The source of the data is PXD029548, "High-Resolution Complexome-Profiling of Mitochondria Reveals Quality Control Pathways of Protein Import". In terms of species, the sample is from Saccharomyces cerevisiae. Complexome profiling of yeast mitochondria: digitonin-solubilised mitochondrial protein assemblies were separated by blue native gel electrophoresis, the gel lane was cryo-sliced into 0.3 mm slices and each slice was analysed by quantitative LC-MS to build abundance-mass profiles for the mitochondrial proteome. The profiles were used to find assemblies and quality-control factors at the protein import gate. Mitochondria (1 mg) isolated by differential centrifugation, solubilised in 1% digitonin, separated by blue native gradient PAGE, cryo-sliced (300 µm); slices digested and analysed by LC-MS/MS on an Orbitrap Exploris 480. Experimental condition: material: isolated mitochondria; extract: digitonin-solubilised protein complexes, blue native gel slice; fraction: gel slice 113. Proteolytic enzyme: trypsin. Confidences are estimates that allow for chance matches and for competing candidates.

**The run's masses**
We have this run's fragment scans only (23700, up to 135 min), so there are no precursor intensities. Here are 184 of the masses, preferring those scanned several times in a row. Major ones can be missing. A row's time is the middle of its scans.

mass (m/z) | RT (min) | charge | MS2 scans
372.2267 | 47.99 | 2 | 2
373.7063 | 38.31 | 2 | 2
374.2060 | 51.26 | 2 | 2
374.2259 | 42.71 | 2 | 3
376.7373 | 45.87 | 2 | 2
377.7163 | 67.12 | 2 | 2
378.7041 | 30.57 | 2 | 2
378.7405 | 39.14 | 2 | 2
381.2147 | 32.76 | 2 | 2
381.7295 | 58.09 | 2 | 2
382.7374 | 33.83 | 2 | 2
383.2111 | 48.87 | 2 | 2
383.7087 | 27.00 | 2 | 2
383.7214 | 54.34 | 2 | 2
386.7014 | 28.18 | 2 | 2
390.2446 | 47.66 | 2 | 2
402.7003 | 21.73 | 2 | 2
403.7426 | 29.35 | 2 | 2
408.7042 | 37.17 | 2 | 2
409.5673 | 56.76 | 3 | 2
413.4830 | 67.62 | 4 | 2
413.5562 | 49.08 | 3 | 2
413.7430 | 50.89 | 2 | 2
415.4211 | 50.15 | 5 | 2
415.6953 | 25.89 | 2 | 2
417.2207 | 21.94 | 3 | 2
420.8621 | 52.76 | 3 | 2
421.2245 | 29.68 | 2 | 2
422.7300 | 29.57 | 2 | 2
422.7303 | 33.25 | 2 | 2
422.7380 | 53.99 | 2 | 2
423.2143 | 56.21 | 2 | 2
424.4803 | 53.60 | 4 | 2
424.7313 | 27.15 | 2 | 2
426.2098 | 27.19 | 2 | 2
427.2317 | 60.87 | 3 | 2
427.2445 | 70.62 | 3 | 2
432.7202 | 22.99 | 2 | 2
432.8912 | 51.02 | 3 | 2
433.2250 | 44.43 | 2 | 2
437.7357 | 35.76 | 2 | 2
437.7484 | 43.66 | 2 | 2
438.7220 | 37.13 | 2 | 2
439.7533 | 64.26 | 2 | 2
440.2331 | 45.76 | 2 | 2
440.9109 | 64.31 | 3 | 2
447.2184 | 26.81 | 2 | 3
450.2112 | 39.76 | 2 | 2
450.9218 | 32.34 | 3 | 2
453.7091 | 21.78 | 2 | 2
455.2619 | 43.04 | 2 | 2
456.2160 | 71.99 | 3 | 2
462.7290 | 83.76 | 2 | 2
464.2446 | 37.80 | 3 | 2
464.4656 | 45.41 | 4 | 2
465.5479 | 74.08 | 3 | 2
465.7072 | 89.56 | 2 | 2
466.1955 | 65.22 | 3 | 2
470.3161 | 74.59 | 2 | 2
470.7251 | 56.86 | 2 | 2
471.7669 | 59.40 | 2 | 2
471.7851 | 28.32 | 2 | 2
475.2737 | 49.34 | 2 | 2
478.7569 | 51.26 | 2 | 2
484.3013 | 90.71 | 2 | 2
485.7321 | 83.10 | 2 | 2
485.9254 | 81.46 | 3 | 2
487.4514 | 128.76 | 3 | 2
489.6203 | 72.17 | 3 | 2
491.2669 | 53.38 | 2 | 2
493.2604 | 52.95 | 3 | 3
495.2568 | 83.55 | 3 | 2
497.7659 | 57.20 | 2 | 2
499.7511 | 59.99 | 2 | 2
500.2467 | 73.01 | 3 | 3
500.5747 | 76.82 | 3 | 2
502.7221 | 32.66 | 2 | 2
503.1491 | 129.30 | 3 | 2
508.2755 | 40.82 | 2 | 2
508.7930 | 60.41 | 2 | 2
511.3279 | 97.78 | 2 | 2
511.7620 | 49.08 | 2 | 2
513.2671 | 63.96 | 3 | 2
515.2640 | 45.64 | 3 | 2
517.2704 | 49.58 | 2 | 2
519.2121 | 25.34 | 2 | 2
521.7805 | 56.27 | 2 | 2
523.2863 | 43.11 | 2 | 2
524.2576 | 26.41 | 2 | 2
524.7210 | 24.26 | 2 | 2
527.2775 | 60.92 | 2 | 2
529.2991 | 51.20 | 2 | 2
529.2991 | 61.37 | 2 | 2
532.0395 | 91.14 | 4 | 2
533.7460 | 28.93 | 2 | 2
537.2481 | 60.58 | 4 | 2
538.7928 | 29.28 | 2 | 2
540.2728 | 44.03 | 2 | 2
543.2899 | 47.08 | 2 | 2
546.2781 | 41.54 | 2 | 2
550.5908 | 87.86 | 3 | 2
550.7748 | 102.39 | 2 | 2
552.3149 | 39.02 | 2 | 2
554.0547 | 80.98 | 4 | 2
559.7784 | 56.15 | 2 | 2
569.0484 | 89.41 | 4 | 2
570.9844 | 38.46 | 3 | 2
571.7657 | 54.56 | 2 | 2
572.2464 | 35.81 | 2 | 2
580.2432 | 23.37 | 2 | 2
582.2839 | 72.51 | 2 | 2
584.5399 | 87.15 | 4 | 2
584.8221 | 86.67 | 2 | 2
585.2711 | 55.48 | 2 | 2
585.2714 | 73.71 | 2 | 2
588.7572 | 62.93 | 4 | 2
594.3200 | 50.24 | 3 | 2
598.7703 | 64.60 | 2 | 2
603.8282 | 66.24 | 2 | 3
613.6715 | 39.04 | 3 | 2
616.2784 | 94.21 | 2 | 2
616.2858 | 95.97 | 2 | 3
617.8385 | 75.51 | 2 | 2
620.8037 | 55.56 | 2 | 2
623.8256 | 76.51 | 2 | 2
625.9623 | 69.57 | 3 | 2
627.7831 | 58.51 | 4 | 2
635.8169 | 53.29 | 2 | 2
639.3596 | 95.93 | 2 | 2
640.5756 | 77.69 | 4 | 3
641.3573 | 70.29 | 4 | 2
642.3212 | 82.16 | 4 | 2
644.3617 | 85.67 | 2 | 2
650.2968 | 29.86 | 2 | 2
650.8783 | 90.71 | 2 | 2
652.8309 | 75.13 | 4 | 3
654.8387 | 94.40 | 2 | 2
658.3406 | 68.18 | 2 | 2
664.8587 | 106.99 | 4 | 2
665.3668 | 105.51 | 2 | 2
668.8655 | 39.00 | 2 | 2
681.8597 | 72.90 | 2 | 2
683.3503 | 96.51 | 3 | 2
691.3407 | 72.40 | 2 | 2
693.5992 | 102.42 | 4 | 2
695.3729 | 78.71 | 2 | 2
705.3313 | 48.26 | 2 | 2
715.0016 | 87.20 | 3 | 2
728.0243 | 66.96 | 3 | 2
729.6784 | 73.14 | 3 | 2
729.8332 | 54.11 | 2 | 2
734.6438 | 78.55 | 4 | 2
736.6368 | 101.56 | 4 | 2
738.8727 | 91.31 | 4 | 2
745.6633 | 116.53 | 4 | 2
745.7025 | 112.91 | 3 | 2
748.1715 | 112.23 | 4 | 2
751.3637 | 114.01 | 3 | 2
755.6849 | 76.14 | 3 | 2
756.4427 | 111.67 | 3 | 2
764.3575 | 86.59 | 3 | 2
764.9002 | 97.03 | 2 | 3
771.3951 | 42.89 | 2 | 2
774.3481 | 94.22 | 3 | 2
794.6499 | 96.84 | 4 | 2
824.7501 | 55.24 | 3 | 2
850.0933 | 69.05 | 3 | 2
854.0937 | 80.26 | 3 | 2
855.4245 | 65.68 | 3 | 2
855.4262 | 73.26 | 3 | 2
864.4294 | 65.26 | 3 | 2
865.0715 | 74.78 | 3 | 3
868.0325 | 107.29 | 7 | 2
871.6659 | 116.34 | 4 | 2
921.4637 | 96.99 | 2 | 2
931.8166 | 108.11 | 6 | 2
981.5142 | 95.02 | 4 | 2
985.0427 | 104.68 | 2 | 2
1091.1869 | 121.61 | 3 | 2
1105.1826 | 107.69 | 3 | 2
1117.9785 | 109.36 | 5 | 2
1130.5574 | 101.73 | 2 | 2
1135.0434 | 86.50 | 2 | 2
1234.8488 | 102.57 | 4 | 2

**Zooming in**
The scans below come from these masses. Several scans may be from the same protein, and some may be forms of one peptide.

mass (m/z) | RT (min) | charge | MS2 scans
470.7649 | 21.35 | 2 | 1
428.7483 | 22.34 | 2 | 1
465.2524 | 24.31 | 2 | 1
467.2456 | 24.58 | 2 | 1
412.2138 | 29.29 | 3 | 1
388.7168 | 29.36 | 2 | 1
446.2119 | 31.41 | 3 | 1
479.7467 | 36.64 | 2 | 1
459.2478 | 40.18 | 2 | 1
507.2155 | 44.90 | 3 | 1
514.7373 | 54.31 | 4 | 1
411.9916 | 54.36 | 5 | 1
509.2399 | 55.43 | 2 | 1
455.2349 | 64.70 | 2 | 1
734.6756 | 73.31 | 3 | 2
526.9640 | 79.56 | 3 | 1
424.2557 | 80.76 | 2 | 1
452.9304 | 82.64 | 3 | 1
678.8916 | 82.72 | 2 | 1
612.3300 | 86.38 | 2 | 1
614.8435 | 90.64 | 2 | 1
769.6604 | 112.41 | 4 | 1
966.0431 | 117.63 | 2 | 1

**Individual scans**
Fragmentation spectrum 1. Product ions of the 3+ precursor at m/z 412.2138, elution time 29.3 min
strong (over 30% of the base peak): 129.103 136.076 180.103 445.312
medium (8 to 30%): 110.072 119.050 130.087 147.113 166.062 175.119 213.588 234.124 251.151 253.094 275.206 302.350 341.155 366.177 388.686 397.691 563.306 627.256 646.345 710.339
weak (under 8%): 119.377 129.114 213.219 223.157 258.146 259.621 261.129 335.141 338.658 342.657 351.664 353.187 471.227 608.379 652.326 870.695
Peak labels:
147.11: y1
275.21: y2
445.31: y4
223.16: y4²⁺
608.38: y5
251.15: b2
366.18: b3
627.26: b5
129.10: y1-H2O
130.09: y1-NH3
110.07: immonium H
136.08: immonium Y
First choice: IHDM(+15.99)NYGLKK
Conf.: 0.99
Source protein: ATP-dependent RNA helicase MSS116, mitochondrial (MSS116, P15424)

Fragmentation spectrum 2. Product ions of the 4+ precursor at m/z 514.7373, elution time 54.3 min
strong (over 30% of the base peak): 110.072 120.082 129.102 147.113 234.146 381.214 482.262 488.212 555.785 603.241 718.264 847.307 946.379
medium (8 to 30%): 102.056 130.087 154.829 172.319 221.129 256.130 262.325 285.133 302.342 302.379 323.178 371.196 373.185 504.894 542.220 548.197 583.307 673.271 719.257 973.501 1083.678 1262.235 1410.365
Peak labels:
147.11: y1
234.15: y2
381.21: y3
482.26: y4
583.31: y5
973.50: y8
555.79: y9²⁺
373.19: b3
488.21: b4
603.24: b5
718.26: b6
847.31: b7
946.38: b8
542.22: b9²⁺
673.27: b11²⁺
129.10: y1-H2O
130.09: y1-NH3
285.13: HF internal
102.06: immonium E
110.07: immonium H
120.08: immonium F
First choice: SREDDDEVHFDKTTFSK
Conf.: 0.99
Source protein: ATP-dependent RNA helicase MSS116, mitochondrial (MSS116, P15424)

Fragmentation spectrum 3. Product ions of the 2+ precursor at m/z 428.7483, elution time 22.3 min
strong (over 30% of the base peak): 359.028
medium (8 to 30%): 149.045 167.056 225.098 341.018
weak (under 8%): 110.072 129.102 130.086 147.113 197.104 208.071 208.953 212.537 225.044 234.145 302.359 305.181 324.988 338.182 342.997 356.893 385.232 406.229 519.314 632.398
Peak labels:
147.11: y1
234.15: y2
305.18: y3
406.23: y4
519.31: y5
632.40: y6
385.23: y7²⁺
225.10: b2
338.18: b3
129.10: y1-H2O
130.09: y1-NH3
197.10: a2
110.07: immonium H
First choice: SHILTASK
Conf.: 0.99
Source protein: Small ribosomal subunit protein mS46 (RSM28, Q03430)

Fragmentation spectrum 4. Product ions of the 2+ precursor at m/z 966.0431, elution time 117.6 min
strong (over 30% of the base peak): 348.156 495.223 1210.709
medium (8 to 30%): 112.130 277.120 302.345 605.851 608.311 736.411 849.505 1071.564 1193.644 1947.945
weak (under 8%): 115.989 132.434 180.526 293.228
Peak labels:
1210.71: y10
605.85: y10²⁺
277.12: b2
348.16: b3
495.22: b4
608.31: b5
736.41: PIFQHL internal
First choice: (+27.99)-TFAFLIPIFQHLINTK
Conf.: 0.35
Source protein: ATP-dependent RNA helicase MSS116, mitochondrial (MSS116, P15424), if the peptide is right

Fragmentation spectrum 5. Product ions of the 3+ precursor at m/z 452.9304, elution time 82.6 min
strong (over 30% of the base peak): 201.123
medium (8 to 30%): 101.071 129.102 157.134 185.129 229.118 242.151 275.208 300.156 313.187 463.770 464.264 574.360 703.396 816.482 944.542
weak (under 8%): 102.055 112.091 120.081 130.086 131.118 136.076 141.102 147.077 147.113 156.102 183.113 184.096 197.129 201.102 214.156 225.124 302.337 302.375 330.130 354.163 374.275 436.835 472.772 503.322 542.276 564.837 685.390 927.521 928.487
Peak labels:
147.11: y1
275.21: y2
374.28: y3
503.32: y4
574.36: y5
703.40: y6
816.48: y7
944.54: y8
472.77: y8²⁺
564.84: y10²⁺
229.12: b2
300.16: b3
129.10: y1-H2O
130.09: y1-NH3
685.39: y6-H2O
927.52: y8-NH3
463.77: y8-H2O²⁺
464.26: y8-NH3²⁺
201.12: a2
157.13: LA-CO internal
185.13: LA internal
214.16: LQ-CO internal
242.15: LQ internal
313.19: ALQ internal
330.13: EAE internal
101.07: immonium Q
102.06: immonium E
First choice: DLALQIEAEVKK
Conf.: 0.99
Source protein: ATP-dependent RNA helicase MSS116, mitochondrial (MSS116, P15424)

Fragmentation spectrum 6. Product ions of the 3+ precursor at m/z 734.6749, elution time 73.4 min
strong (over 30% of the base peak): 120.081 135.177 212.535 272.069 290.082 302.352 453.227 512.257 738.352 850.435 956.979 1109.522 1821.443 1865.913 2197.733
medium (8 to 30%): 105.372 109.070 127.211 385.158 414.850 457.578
Peak labels:
512.26: y4
738.35: y6
1109.52: y9
956.98: y16²⁺
290.08: b2
272.07: b2-H2O
385.16: b3-H2O
120.08: immonium F
First choice: EC(+57.02)LFLDTVDKNEPEAHER
Conf.: 0.60
Source protein: ATP-dependent RNA helicase MSS116, mitochondrial (MSS116, P15424), if the peptide is right

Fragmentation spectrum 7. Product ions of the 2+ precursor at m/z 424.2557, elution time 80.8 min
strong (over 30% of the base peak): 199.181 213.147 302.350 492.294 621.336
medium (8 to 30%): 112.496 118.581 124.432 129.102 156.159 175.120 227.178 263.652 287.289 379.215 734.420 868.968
Peak labels:
175.12: y1
379.22: y3
492.29: y4
621.34: y5
734.42: y6
227.18: b2
199.18: a2
First choice: LLEIGFR
Conf.: 0.99
Source protein: ATP-dependent RNA helicase MSS116, mitochondrial (MSS116, P15424)

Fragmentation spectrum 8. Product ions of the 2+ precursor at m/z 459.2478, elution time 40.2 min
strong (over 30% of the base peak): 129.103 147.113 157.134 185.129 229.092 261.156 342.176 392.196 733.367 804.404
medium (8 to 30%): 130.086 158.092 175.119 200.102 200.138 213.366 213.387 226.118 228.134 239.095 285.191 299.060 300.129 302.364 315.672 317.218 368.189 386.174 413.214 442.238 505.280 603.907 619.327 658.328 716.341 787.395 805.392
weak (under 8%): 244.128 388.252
Peak labels:
147.11: y1
261.16: y2
392.20: y3
505.28: y4
619.33: y5
733.37: y6
804.40: y7
185.13: b2
413.21: b4
129.10: y1-H2O
130.09: y1-NH3
244.13: y2-NH3
716.34: y6-NH3
157.13: a2
200.14: NI-CO internal
228.13: NI internal
229.09: NN internal
300.13: ANN internal
342.18: NNI internal
First choice: LANNIMNK
Conf.: 0.99
Source protein: ATP-dependent RNA helicase MSS116, mitochondrial (MSS116, P15424)

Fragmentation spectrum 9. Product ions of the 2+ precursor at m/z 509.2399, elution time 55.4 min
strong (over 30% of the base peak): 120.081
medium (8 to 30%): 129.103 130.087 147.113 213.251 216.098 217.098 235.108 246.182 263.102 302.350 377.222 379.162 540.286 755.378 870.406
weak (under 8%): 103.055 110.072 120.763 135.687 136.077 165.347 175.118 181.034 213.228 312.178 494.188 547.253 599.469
Peak labels:
147.11: y1
246.18: y2
377.22: y3
540.29: y4
755.38: y6
870.41: y7
263.10: b2
129.10: y1-H2O
130.09: y1-NH3
235.11: a2
216.10: SQ internal
379.16: SQY internal
494.19: DSQY internal
120.08: immonium F
136.08: immonium Y
First choice: FDSQYMVK
Conf.: 0.99
Source protein: ATP-dependent RNA helicase MSS116, mitochondrial (MSS116, P15424)

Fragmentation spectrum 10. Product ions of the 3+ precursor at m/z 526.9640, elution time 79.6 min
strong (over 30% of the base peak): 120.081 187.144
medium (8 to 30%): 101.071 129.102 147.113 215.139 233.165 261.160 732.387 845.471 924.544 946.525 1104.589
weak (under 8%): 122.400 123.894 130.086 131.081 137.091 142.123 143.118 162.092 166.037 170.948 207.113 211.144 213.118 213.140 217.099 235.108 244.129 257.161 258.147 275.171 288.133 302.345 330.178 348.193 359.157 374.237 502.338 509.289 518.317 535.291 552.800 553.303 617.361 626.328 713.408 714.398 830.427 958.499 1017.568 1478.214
Peak labels:
147.11: y1
275.17: y2
374.24: y3
502.34: y4
617.36: y5
732.39: y6
845.47: y7
946.53: y8
1017.57: y9
509.29: y9²⁺
1104.59: y10
552.80: y10²⁺
626.33: y11²⁺
215.14: b2
129.10: y1-H2O
130.09: y1-NH3
257.16: y2-H2O
258.15: y2-NH3
187.14: a2
207.11: FS-CO internal
217.10: FS-H2O internal
233.17: LF-CO internal
235.11: FS internal
244.13: DK internal
261.16: LF internal
330.18: LFS-H2O internal
348.19: LFS internal
359.16: DDK internal
101.07: immonium Q
120.08: immonium F
553.30: y10²⁺ isotope
First choice: TLLFSATLDDKVQK
Conf.: 0.99
Source protein: ATP-dependent RNA helicase MSS116, mitochondrial (MSS116, P15424)

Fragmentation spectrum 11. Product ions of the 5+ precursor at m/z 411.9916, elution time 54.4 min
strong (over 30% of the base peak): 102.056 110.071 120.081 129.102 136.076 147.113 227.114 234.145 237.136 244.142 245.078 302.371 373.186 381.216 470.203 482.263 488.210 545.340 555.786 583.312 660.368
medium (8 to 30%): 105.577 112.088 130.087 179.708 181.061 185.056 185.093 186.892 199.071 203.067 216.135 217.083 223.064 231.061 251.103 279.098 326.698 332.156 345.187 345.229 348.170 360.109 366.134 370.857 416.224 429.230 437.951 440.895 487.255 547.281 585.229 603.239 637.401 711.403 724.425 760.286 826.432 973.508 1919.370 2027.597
Same neutral mass as scan 2, at another charge and at about the same time. Recurring here: scan 2's b5, y1, y2, y3, y4, y5, y8 and y9²⁺.
Peak labels:
147.11: y1
234.15: y2
381.22: y3
482.26: y4
583.31: y5
711.40: y6
826.43: y7
973.51: y8
487.26: y8²⁺
555.79: y9²⁺
370.86: y9³⁺
244.14: b2
373.19: b3
488.21: b4
603.24: b5
129.10: y1-H2O
130.09: y1-NH3
216.14: y2-H2O
227.11: b2-NH3
470.20: b4-H2O
585.23: b5-H2O
345.19: a3
203.07: DD-CO internal
217.08: ED-CO internal
231.06: DD internal
237.14: VH internal
245.08: ED internal
102.06: immonium E
110.07: immonium H
112.09: immonium R-NH3
120.08: immonium F
First choice: SREDDDEVHFDKTTFSK
Conf.: 0.99
Source protein: ATP-dependent RNA helicase MSS116, mitochondrial (MSS116, P15424)

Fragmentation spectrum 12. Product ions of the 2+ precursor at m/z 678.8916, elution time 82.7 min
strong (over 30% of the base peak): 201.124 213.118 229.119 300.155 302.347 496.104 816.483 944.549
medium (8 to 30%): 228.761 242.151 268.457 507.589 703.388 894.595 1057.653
Same neutral mass as scan 5, at another charge and at about the same time. Shared peaks include scan 5's b2, b3, y6, y7 and y8.
Peak labels:
703.39: y6
816.48: y7
944.55: y8
229.12: b2
300.16: b3
201.12: a2
242.15: LQ internal
First choice: DLALQIEAEVKK
Conf.: 0.90
Source protein: ATP-dependent RNA helicase MSS116, mitochondrial (MSS116, P15424)

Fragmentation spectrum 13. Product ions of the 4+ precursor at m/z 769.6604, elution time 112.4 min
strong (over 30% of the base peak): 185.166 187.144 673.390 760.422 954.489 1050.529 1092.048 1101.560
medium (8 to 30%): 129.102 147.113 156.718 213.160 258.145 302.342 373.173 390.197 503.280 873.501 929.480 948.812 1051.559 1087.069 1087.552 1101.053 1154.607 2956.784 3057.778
Peak labels:
147.11: y1
390.20: y3
503.28: y4
673.39: y6
760.42: y7
873.50: y8
954.49: y25³⁺
213.16: b2
1154.61: b10
929.48: b16²⁺
1050.53: b18²⁺
1101.05: b19²⁺
129.10: y1-H2O
258.15: y2-H2O
373.17: y3-NH3
1092.05: b19-H2O²⁺
185.17: a2
1101.56: b19²⁺ isotope
First choice: VLDEADRLLEIGFRDDLETISGILNEK with an M+2 precursor
Conf.: 0.90
Source protein: ATP-dependent RNA helicase MSS116, mitochondrial (MSS116, P15424)

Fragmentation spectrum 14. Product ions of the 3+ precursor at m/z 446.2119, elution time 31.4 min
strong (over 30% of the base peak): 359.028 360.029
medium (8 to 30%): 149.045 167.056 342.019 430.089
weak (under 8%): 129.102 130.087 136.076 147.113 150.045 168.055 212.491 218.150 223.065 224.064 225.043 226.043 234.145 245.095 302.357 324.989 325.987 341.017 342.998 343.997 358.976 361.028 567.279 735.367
Peak labels:
147.11: y1
218.15: y2
567.28: y5
735.37: y7
129.10: y1-H2O
130.09: y1-NH3
136.08: immonium Y
First choice: DNKPM(+15.99)PADAYAK
Conf.: 0.90
Source protein: NADPH-dependent 1-acyldihydroxyacetone phosphate reductase (AYR1, P40471)

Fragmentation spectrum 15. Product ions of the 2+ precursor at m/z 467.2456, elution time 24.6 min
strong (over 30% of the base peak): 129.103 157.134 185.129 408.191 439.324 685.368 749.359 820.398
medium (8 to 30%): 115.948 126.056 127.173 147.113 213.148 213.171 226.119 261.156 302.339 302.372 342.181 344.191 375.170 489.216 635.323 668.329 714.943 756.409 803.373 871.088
Relative to scan 8, the neutral mass is about 16.00 Da heavier. Shared peaks include scan 8's b2, y1 and y2. Moved by the same mass: scan 8's y3 to 408.19, y5 to 635.32, y6 to 749.36, y7 to 820.40.
Peak labels:
147.11: y1
261.16: y2
408.19: y3
635.32: y5
749.36: y6
820.40: y7
185.13: b2
129.10: y1-H2O
344.19: y3-CH4SO
685.37: y6-CH4SO
803.37: y7-NH3
157.13: a2
375.17: NIM(+15.99) internal
489.22: NNIM(+15.99) internal
First choice: LANNIM(+15.99)NK
Conf.: 0.99
Source protein: ATP-dependent RNA helicase MSS116, mitochondrial (MSS116, P15424)

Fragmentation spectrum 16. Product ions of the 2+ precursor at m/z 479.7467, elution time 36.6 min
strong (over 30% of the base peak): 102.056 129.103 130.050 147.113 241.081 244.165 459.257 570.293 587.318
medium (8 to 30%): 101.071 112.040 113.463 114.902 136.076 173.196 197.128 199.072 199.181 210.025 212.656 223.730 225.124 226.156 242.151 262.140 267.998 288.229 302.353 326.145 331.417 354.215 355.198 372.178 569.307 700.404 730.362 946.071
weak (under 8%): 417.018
Peak labels:
147.11: y1
244.17: y2
459.26: y4
587.32: y5
700.40: y6
130.05: b1
372.18: b3
129.10: y1-H2O
226.16: y2-H2O
354.22: y3-H2O
355.20: y3-NH3
569.31: y5-H2O
570.29: y5-NH3
241.08: b2-H2O
102.06: a1
242.15: LQ internal
101.07: immonium Q
First choice: (+42.01)-SELQSQPK
Conf.: 0.99
Source protein: NADPH-dependent 1-acyldihydroxyacetone phosphate reductase (AYR1, P40471)

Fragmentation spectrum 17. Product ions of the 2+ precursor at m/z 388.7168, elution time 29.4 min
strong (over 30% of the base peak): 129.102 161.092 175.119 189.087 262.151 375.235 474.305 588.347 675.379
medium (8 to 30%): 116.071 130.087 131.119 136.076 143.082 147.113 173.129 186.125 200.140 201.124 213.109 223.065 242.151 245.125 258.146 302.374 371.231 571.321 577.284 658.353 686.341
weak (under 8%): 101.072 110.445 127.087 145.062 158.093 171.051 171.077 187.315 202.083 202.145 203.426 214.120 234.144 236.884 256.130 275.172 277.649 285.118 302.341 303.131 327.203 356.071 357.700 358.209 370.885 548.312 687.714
Peak labels:
175.12: y1
262.15: y2
375.24: y3
474.31: y4
588.35: y5
675.38: y6
189.09: b2
303.13: b3
158.09: y1-NH3
245.13: y2-NH3
358.21: y3-NH3
571.32: y5-NH3
658.35: y6-NH3
171.08: b2-H2O
285.12: b3-H2O
161.09: a2
173.13: LS-CO internal
186.13: NV-CO internal
201.12: LS internal
202.08: SN internal
214.12: NV internal
327.20: NVL internal
First choice: TSNVLSR
Conf.: 0.99
Source protein: Uncharacterized protein YBR230W-A (YBR230W-A, Q3E762)

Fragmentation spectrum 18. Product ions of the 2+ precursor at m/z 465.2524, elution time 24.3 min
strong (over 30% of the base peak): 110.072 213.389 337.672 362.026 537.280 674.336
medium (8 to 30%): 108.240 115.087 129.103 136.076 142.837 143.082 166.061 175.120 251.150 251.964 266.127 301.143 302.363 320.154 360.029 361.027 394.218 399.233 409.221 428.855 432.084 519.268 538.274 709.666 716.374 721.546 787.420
Peak labels:
175.12: y1
409.22: y3
537.28: y4
674.34: y5
337.67: y5²⁺
787.42: y6
394.22: y6²⁺
143.08: b2
519.27: y4-H2O
115.09: a2
251.15: IH internal
266.13: HQ internal
110.07: immonium H
136.08: immonium Y
First choice: AAIHQYAR
Conf.: 0.99
Source protein: NADPH-dependent 1-acyldihydroxyacetone phosphate reductase (AYR1, P40471)

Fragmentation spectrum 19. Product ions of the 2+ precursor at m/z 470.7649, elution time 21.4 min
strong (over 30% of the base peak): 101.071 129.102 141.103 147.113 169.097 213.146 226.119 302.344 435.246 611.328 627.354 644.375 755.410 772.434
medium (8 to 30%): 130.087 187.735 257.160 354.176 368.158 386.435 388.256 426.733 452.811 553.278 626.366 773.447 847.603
Peak labels:
147.11: y1
388.26: y3
644.38: y5
772.43: y6
435.25: y7²⁺
169.10: b2
553.28: b5
129.10: y1-H2O
130.09: y1-NH3
257.16: y2-H2O
627.35: y5-NH3
755.41: y6-NH3
426.73: y7-NH3²⁺
141.10: a2
226.12: PQ internal
354.18: PQQ internal
101.07: immonium Q
First choice: APQQQLQK
Conf.: 0.99
Source protein: Small ribosomal subunit protein mS46 (RSM28, Q03430)

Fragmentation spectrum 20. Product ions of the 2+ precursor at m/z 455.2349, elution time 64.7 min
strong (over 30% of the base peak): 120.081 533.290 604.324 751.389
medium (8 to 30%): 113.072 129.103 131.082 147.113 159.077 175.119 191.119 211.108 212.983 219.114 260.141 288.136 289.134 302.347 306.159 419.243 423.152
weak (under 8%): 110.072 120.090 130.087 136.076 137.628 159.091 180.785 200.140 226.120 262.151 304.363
Peak labels:
175.12: y1
306.16: y2
419.24: y3
533.29: y4
604.32: y5
751.39: y6
159.08: b2
289.13: y2-NH3
288.14: b3-H2O
131.08: a2
191.12: FA-CO internal
219.11: FA internal
120.08: immonium F
First choice: GTFANIMR
Conf.: 0.99
Source protein: NADPH-dependent 1-acyldihydroxyacetone phosphate reductase (AYR1, P40471)

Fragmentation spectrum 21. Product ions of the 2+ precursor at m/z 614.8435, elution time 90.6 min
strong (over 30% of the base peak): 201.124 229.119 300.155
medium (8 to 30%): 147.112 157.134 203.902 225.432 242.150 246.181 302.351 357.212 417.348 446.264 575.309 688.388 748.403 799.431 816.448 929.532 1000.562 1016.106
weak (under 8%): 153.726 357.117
Compared with scan 12, this peptide measures about 128.10 Da lighter. Recurring here: that scan's b2 and b3. Shifted by that mass: scan 12's y7 to 688.39 (y6 here), y8 to 816.45 (y7 here).
Peak labels:
147.11: y1
246.18: y2
446.26: y4
575.31: y5
688.39: y6
816.45: y7
929.53: y8
1000.56: y9
229.12: b2
300.16: b3
357.21: y3-H2O
799.43: y7-NH3
201.12: a2
242.15: LQ internal
First choice: DLALQIEAEVK
Conf.: 0.99
Source protein: ATP-dependent RNA helicase MSS116, mitochondrial (MSS116, P15424)

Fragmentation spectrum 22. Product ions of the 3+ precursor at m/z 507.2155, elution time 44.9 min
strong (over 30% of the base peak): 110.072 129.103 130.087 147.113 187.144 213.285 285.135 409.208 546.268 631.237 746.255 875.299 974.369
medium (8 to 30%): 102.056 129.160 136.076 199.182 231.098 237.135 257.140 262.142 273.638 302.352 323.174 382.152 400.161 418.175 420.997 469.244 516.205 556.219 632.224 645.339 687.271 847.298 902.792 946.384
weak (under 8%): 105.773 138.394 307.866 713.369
Peak labels:
147.11: y1
262.14: y2
409.21: y3
546.27: y4
273.64: y4²⁺
645.34: y5
323.17: y5²⁺
516.21: b4
631.24: b5
746.26: b6
875.30: b7
974.37: b8
556.22: b9²⁺
687.27: b11²⁺
129.10: y1-H2O
130.09: y1-NH3
237.14: VH internal
257.14: HF-CO internal
285.14: HF internal
400.16: HFD internal
102.06: immonium E
110.07: immonium H
First choice: (+27.99)-SREDDDEVHFDK
Conf.: 0.70
Next best: S(+27.99)REDDDEVHFDK 0.10
Source protein: ATP-dependent RNA helicase MSS116, mitochondrial (MSS116, P15424)

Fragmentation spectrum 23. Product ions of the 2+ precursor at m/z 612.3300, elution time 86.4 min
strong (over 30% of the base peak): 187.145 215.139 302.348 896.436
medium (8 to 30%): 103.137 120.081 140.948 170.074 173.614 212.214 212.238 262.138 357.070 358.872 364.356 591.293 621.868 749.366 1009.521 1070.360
Relative to scan 10, this peptide measures about 355.22 Da lighter. The peaks in common include that scan's b2. Moved by the same mass: that scan's y5 to 262.14 (y2 here), y8 to 591.29 (y5 here), y10 to 749.37 (y7 here).
Peak labels:
262.14: y2
591.29: y5
749.37: y7
896.44: y8
1009.52: y9
215.14: b2
187.15: a2
120.08: immonium F
First choice: TLLFSATLDDK
Conf.: 0.99
Source protein: ATP-dependent RNA helicase MSS116, mitochondrial (MSS116, P15424)

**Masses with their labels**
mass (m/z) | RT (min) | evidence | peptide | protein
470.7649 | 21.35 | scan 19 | APQQQLQK | RSM28
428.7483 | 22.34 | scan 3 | SHILTASK | RSM28
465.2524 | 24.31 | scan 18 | AAIHQYAR | AYR1
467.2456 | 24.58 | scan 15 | LANNIM(+15.99)NK | MSS116
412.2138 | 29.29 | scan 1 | IHDM(+15.99)NYGLKK | MSS116
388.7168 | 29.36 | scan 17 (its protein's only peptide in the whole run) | TSNVLSR | YBR230W-A (rests on one peptide)
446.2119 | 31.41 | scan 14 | DNKPM(+15.99)PADAYAK | AYR1
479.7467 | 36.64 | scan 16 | (+42.01)-SELQSQPK | AYR1
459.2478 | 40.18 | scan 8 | LANNIMNK | MSS116
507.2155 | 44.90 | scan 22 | (+27.99)-SREDDDEVHFDK (site uncertain) | MSS116
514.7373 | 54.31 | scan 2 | SREDDDEVHFDKTTFSK | MSS116
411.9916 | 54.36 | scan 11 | SREDDDEVHFDKTTFSK | MSS116
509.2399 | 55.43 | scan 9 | FDSQYMVK | MSS116
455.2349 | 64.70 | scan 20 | GTFANIMR | AYR1
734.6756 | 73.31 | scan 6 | EC(+57.02)LFLDTVDKNEPEAHER (uncertain) | MSS116, if the peptide is right
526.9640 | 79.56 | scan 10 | TLLFSATLDDKVQK | MSS116
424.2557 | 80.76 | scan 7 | LLEIGFR | MSS116
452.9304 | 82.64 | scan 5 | DLALQIEAEVKK | MSS116
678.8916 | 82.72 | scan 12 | DLALQIEAEVKK | MSS116
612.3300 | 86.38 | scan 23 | TLLFSATLDDK | MSS116
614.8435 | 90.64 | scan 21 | DLALQIEAEVK | MSS116
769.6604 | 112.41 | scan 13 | VLDEADRLLEIGFRDDLETISGILNEK with an M+2 precursor | MSS116
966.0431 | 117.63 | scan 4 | (+27.99)-TFAFLIPIFQHLINTK (only a guess) | MSS116, if the peptide is right

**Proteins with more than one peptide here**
- Scans 1, 2, 5, 7, 8, 9, 10, 11, 12, 13, 15, 21, 22 and 23: 11 peptides of ATP-dependent RNA helicase MSS116, mitochondrial (MSS116, P15424). These scans cover residues 73-89, 175-182, 191-212, 265-291 and 301-322 of its 664 residues. Scans 4 and 6 may belong here too.
- Scans 3 and 19: 2 peptides of Small ribosomal subunit protein mS46 (RSM28, Q03430). These scans cover residues 172-179 and 183-190 of its 361 residues.
- Scans 14, 16, 18 and 20: 4 peptides of NADPH-dependent 1-acyldihydroxyacetone phosphate reductase (AYR1, P40471). These scans cover residues 2-9, 162-169, 224-235 and 253-260 of its 297 residues.